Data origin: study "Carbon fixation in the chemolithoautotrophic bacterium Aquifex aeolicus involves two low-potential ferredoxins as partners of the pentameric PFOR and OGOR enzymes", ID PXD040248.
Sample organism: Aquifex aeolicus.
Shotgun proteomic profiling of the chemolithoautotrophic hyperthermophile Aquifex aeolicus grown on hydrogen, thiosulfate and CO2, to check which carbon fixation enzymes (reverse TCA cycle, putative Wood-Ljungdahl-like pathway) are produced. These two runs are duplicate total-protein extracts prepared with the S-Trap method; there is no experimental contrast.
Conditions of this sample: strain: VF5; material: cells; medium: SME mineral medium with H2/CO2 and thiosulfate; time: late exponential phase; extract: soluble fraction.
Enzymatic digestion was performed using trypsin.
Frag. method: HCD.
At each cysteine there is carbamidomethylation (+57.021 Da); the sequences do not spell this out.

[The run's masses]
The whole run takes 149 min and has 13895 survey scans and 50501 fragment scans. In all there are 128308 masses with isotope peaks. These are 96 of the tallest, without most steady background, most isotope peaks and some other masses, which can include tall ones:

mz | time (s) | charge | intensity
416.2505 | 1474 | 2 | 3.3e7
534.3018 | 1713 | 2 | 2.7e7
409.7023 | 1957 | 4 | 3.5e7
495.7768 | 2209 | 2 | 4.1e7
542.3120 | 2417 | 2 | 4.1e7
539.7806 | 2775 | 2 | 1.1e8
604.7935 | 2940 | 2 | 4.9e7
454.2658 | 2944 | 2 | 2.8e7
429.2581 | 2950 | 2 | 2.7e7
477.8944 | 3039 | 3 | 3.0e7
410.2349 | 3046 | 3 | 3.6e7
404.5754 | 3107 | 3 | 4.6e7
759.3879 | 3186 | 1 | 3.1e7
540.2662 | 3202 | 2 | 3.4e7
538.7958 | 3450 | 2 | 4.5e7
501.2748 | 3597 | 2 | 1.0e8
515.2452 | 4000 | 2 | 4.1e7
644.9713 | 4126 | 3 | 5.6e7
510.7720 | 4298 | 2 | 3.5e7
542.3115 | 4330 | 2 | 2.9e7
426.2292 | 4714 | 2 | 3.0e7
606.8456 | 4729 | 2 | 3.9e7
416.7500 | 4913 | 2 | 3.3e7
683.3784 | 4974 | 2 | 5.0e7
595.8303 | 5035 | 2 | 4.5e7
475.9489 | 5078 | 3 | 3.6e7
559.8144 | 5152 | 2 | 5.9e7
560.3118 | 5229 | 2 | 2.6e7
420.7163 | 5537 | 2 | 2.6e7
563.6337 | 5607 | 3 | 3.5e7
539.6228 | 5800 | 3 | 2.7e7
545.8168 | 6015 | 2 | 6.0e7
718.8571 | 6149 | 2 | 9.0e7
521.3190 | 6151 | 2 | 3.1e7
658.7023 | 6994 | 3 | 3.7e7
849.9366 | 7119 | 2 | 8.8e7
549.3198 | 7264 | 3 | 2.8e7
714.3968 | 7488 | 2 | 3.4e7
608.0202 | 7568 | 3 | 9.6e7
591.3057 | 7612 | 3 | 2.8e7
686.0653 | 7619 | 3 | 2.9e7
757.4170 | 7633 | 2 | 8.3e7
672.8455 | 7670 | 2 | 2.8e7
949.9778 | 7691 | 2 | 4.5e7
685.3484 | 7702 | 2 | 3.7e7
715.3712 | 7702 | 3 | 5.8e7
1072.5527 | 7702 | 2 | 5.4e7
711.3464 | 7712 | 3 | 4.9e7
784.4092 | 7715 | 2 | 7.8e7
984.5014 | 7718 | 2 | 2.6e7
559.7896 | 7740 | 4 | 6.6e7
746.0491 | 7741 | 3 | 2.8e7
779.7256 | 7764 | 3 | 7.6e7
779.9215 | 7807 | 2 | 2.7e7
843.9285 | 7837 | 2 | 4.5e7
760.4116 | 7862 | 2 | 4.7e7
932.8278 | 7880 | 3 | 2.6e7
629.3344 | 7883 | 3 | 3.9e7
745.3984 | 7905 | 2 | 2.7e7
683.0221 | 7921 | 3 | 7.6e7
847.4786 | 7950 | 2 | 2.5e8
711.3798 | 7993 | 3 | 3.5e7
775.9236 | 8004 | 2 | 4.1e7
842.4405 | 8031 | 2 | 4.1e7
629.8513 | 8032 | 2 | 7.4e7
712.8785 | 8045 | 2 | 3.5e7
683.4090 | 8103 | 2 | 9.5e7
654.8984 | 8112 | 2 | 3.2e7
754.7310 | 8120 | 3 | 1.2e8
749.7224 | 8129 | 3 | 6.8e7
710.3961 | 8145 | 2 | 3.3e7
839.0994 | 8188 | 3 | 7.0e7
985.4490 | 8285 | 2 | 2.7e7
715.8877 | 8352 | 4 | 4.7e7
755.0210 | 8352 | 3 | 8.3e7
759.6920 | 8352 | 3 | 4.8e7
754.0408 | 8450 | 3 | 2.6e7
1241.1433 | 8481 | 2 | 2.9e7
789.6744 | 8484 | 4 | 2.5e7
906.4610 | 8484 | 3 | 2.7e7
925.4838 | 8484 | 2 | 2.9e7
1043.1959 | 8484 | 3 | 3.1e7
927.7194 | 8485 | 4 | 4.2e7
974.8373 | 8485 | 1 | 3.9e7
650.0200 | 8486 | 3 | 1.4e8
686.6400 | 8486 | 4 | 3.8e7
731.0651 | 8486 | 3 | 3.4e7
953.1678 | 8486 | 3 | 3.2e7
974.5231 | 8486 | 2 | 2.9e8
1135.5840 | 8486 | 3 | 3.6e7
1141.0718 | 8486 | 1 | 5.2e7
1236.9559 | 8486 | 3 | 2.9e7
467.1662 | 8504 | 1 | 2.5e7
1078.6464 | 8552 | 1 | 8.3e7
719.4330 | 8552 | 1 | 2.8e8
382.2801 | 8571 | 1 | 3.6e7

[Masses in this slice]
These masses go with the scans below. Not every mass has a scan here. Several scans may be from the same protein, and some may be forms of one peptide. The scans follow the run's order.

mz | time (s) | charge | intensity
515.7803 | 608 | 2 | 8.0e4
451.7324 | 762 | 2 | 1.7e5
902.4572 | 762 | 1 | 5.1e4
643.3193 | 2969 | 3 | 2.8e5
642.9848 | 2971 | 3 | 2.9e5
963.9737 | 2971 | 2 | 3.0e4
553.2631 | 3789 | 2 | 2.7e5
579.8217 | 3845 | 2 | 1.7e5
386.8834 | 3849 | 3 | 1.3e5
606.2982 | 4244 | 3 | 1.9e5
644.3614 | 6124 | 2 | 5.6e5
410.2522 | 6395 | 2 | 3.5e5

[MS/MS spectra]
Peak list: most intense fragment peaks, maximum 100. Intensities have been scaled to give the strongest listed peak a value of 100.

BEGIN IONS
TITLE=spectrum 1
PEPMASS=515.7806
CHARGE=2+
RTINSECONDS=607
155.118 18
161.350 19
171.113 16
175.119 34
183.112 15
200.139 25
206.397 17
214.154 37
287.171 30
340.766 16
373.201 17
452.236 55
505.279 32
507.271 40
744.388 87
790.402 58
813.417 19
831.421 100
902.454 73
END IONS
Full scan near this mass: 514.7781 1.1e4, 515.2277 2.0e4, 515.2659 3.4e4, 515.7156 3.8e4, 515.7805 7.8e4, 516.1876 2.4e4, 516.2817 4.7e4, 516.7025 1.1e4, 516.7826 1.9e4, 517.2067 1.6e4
Peptide: KASPSEGNIK
Confidence: fairly high, 90%
Source protein: Indole-3-glycerol phosphate synthase (trpC, O67657)
Matched peaks:
ion	m/z
b2-NH3	183.112
b2	200.139
b3	287.171
prec-NH3^2+	507.271
y7	744.388
y8-H2O	813.417
y8	831.421
y9	902.454

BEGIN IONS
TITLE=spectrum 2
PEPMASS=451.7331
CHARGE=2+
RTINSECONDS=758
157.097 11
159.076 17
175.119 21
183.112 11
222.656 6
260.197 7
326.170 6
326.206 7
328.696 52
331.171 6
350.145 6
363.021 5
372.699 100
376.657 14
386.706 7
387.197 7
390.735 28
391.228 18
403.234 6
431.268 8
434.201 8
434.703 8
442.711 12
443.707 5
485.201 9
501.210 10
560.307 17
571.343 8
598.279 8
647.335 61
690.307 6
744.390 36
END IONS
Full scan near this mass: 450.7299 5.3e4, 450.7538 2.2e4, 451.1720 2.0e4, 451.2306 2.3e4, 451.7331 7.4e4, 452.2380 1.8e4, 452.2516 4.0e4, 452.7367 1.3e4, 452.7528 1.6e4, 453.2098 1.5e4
Peptide: ASPSEGNIK
Confidence: high, 99%
Source protein: Indole-3-glycerol phosphate synthase (trpC, O67657)
Matched peaks:
ion	m/z
b2	159.076
y2	260.197
y7^2+	372.699
internal PSEGN	485.201
y5	560.307
y6	647.335
y7	744.390

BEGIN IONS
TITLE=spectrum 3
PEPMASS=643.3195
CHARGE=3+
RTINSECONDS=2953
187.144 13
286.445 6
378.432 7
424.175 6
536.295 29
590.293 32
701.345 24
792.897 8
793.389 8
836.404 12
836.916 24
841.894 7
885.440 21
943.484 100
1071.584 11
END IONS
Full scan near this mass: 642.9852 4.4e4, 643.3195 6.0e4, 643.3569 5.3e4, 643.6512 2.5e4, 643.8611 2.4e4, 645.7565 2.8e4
Peptide: ASPSEGNIKEVNPEEQAK with an M+1 precursor
Confidence: low, 60%
Source protein: Indole-3-glycerol phosphate synthase (trpC, O67657), if the peptide is right
Matched peaks:
ion	m/z
y16^3+	590.293
y6	701.345
y14^2+	792.897
y15^2+	836.404

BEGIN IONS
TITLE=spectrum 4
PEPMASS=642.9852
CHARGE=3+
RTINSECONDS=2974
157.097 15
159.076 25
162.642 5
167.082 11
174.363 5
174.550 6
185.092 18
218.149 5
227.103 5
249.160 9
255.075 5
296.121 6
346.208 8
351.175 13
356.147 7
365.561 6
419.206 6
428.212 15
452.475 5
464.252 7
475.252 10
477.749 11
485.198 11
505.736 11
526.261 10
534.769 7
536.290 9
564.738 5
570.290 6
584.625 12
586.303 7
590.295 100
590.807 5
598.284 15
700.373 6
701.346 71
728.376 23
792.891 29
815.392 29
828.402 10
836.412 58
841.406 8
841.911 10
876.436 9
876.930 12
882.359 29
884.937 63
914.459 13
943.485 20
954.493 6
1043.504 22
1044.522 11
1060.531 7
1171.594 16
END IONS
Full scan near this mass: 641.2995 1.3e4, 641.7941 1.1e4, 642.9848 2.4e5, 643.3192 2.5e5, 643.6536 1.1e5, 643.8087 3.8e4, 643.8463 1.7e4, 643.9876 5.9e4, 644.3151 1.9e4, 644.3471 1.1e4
Peptide: ASPSEGNIKEVNPEEQAK
Confidence: high, 99%
Source protein: Indole-3-glycerol phosphate synthase (trpC, O67657)
Matched peaks:
ion	m/z
internal SP-CO	157.097
b2	159.076
internal SP-H2O	167.082
internal SP	185.092
y2	218.149
internal PE	227.103
y3	346.208
y6^2+	351.175
internal PEE	356.147
y4	475.252
internal PSEGN	485.198
y10^2+	586.303
y16^3+	590.295
internal PSEGNI	598.284
y6	701.346
y13^2+	728.376
y14^2+	792.891
y7	815.392
y15^2+	836.412
y16^2+	884.937
y8	914.459
y9	1043.504
y10	1171.594

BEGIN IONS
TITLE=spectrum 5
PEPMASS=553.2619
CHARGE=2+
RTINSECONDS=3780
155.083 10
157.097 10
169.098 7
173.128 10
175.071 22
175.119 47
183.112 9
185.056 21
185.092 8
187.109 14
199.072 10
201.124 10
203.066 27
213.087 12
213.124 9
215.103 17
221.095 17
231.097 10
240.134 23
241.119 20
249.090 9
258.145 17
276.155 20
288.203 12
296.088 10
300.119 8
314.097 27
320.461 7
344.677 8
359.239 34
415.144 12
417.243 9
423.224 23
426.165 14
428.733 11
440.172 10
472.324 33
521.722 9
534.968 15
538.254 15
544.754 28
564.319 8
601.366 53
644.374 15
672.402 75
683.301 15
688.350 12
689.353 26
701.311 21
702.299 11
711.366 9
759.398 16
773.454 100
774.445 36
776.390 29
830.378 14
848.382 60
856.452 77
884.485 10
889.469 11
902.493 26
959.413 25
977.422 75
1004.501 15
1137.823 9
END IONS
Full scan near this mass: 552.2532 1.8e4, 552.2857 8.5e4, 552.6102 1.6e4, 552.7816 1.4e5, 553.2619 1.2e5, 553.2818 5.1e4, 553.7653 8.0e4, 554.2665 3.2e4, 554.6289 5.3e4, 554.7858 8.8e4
Peptide: KEFYDFEK
Confidence: high, 99%
Source protein: Indole-3-glycerol phosphate synthase (trpC, O67657)
Matched peaks:
ion	m/z
b2-H2O	240.134
b2-NH3	241.119
b2	258.145
y2	276.155
y3	423.224
internal FYD	426.165
y4	538.254
prec-NH3^2+	544.754
b5	683.301
y5	701.311
b6	830.378
y6	848.382
b7	959.413
y7	977.422
Probable second peptide in the scan: DSETAEIAIR, charge 2, m/z 552.78; its peaks: y1 175.119, b2 203.066, y2 288.203, y3 359.239, y4 472.324, y5 601.366, y6 672.402, y7 773.454, y8 902.493

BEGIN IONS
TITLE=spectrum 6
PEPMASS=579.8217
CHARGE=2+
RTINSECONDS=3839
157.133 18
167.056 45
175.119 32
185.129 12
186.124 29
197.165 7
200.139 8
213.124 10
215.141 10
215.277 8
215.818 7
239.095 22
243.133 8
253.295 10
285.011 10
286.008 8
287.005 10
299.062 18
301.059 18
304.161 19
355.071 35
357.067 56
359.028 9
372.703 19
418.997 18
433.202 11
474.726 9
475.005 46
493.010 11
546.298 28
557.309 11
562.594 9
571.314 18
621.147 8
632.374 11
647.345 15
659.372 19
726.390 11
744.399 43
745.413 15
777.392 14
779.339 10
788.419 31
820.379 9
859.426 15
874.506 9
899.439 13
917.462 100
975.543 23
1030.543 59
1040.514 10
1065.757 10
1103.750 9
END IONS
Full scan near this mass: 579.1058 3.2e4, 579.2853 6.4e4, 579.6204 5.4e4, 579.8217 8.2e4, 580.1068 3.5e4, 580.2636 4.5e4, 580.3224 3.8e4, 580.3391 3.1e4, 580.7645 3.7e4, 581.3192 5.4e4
Peptide: KLEELIEER
Confidence: high, 99%
Source protein: Indole-3-glycerol phosphate synthase (trpC, O67657)
Matched peaks:
ion	m/z
y1	175.119
y2	304.161
y3	433.202
y4	546.298
prec-NH3^2+	571.314
y5	659.372
y6	788.419
y7-H2O	899.439
y7	917.462
y8	1030.543

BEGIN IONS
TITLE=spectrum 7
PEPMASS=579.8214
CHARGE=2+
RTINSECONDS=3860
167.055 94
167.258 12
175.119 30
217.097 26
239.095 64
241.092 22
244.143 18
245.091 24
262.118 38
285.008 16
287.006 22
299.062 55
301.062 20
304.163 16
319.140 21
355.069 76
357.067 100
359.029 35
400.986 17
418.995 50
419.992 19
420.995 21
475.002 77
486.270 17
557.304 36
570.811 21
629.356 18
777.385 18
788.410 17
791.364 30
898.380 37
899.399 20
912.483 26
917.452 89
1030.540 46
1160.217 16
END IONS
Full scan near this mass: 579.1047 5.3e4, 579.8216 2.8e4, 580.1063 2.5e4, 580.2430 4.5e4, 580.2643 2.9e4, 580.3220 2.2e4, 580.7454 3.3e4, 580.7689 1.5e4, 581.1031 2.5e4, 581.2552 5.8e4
The same precursor as scan 6 and at about the same time. Recurring here: scan 6's y1, y2, y6, y7 and y8.
Peptide: KLEELIEER
Confidence: high, 99%
Source protein: Indole-3-glycerol phosphate synthase (trpC, O67657)
Matched peaks:
ion	m/z
y1	175.119
y2	304.163
prec-H2O^2+	570.811
y6	788.410
y7	917.452
y8	1030.540

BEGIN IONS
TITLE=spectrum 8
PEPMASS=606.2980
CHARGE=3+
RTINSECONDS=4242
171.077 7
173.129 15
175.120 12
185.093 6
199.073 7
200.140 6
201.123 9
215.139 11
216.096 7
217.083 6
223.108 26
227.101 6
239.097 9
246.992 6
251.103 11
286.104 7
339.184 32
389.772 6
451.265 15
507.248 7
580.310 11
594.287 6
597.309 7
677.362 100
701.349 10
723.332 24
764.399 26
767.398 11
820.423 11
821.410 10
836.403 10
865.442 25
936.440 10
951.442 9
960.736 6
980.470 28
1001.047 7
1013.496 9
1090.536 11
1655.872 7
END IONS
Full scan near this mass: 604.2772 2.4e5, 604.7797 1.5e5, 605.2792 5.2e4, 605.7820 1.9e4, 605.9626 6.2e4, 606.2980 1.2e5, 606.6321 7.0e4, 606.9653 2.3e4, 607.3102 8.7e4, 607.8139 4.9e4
Peptide: SYKESQIDTSPEYLR with an M+1 precursor
Confidence: high, 99%
Source protein: Indole-3-glycerol phosphate synthase (trpC, O67657)
Matched peaks:
ion	m/z
y1	175.120
internal SP	185.093
internal ES-H2O	199.073
internal SQ	216.096
internal ES	217.083
a2	223.108
internal PE	227.101
b2	251.103
y5^2+	339.184
y3	451.265
y4	580.310
y5	677.362
b6	723.332
y6	764.399
y7	865.442
b8	951.442
y8	980.470

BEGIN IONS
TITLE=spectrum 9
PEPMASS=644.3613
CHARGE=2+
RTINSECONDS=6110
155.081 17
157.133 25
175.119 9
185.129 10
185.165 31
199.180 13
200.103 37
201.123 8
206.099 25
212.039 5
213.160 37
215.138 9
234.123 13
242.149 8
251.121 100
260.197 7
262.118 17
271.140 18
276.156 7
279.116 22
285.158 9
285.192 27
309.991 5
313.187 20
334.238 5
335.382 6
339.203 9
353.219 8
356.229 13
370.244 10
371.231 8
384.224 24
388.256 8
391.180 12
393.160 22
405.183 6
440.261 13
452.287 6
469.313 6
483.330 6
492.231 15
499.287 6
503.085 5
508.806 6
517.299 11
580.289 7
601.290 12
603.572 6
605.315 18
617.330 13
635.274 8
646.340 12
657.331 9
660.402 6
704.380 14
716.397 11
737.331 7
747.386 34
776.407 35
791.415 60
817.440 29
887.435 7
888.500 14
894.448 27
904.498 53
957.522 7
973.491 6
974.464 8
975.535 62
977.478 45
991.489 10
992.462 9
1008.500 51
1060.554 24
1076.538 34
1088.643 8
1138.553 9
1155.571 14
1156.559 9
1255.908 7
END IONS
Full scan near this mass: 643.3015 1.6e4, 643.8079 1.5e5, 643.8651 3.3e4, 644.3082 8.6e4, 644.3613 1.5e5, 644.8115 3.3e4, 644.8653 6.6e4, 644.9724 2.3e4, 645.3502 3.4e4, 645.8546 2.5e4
Peptide: AGAIAISVLTDEK
Confidence: high, 99%
Source protein: Indole-3-glycerol phosphate synthase (trpC, O67657)
Matched peaks:
ion	m/z
b3	200.103
internal GAI	242.149
y2	276.156
a4	285.192
b4	313.187
a5	356.229
internal AISV	371.231
b5	384.224
y3	391.180
y4	492.231
y5	605.315
y6	704.380
y7	791.415
y8	904.498
y9-H2O	957.522
y9	975.535
Probable second peptide in the scan: MFNFTEEQIK, charge 2, m/z 643.81; its peaks: y2 260.197, b2 279.116, y3 388.256, b3 393.160, y4 517.299, y5 646.340, y6 747.386, y8 1008.500, y9 1155.571

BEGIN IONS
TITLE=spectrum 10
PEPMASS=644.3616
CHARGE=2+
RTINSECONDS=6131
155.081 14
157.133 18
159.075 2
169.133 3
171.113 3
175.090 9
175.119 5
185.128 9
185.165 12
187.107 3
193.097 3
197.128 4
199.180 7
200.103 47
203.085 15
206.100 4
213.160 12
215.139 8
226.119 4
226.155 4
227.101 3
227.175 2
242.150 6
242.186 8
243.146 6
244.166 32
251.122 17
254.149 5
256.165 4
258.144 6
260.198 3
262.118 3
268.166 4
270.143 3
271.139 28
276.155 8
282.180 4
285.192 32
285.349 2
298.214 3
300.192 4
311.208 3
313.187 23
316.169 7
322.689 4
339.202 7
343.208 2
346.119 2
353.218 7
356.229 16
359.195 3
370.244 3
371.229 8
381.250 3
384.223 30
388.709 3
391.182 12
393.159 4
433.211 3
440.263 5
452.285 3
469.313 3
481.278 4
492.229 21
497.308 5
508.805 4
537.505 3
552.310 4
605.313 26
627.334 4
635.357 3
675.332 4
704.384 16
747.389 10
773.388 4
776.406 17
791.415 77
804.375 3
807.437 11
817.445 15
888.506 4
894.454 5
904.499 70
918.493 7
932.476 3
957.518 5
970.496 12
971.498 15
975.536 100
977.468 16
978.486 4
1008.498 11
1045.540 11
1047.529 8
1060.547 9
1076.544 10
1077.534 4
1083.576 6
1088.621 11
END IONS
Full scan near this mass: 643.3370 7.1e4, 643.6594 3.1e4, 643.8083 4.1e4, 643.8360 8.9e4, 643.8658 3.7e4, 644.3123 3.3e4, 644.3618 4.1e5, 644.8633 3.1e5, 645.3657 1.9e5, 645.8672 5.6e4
The same precursor as scan 9 and at about the same time. The peaks in common include that scan's y2, y3, y4, y5, y6, y7, y8 and y9.
Peptide: AGAIAISVLTDEK
Confidence: high, 99%
Source protein: Indole-3-glycerol phosphate synthase (trpC, O67657)
Matched peaks:
ion	m/z
internal AI-CO	157.133
internal AI	185.128
internal VL-CO	185.165
internal SV	187.107
internal LT-H2O	197.128
b3	200.103
internal VL	213.160
internal LT	215.139
internal GAI	242.150
internal AIA	256.165
y2-H2O	258.144
y2	276.155
internal ISV-H2O	282.180
a4	285.192
internal IAI	298.214
internal ISV	300.192
b4	313.187
a5	356.229
internal AISV	371.229
b5	384.223
y3	391.182
a6	469.313
y4	492.229
b6	497.308
y5	605.313
prec-H2O^2+	635.357
y6	704.384
y7	791.415
y8	904.499
y9-H2O	957.518
y9	975.536
y10	1088.621
Probable second peptide in the scan: MFNFTEEQIK, charge 2, m/z 643.81; its peaks: y2 260.198, b3 393.159, y6 747.389, y7 894.454, y8 1008.498

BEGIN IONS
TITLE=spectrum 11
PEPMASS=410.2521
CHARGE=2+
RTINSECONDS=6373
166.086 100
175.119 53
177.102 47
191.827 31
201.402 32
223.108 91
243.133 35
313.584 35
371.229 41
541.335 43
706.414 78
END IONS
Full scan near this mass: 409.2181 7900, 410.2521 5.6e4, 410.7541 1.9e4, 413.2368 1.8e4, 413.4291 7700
Peptide: LKELLGF
Confidence: high, 99%
Source protein: Indole-3-glycerol phosphate synthase (trpC, O67657)
Matched peaks:
ion	m/z
y1	166.086
y2	223.108
internal EL	243.133
b3	371.229
y6	706.414

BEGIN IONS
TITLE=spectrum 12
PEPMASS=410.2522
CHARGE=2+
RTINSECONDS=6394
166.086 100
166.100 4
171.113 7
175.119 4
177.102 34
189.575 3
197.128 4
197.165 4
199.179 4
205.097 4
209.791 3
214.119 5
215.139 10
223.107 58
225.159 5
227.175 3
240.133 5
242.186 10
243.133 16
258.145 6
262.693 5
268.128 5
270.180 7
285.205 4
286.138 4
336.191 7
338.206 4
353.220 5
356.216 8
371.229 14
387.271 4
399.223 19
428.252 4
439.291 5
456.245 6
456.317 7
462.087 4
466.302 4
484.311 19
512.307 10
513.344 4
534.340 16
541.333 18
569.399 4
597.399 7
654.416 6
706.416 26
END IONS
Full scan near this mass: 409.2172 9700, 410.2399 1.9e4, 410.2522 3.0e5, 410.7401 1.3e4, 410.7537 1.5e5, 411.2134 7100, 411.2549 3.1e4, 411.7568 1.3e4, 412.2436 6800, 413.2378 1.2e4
The same precursor as scan 11 and at about the same time. Recurring here: scan 11's b3, y1, y2 and y6.
Peptide: LKELLGF
Confidence: high, 99%
Source protein: Indole-3-glycerol phosphate synthase (trpC, O67657)
Matched peaks:
ion	m/z
y1	166.086
internal LG	171.113
internal LL-CO	199.179
y2-H2O	205.097
internal EL-CO	215.139
y2	223.107
b2-NH3	225.159
internal LL	227.175
internal KE-H2O	240.133
b2	242.186
internal EL	243.133
internal KE	258.145
y3	336.191
internal ELL-H2O	338.206
b3-H2O	353.220
internal ELL	356.216
b3	371.229
a4	456.317
b4-H2O	466.302
b4	484.311
a5	569.399
b5	597.399
b6	654.416
y6	706.416

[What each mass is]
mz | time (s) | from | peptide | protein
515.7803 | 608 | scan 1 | KASPSEGNIK | trpC
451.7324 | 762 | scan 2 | ASPSEGNIK | trpC
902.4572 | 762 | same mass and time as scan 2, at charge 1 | ASPSEGNIK | trpC
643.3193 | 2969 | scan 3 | ASPSEGNIKEVNPEEQAK with an M+1 precursor (uncertain) | trpC, if the peptide is right
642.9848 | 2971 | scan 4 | ASPSEGNIKEVNPEEQAK | trpC
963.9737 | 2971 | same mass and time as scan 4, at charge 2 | ASPSEGNIKEVNPEEQAK | trpC
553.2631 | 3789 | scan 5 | KEFYDFEK | trpC
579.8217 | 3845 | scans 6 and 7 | KLEELIEER | trpC
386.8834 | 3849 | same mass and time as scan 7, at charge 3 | KLEELIEER | trpC
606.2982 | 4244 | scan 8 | SYKESQIDTSPEYLR with an M+1 precursor | trpC
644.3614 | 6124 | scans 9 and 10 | AGAIAISVLTDEK | trpC
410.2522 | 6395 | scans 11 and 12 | LKELLGF | trpC

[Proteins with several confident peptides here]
- Scans 1, 2, 4, 5, 6, 7, 8, 9, 10, 11 and 12: 8 peptides of Indole-3-glycerol phosphate synthase (trpC, O67657). These scans cover residues 9-40, 55-73, 78-90 and 251-257 of its 257 residues. Scan 3 may belong here too.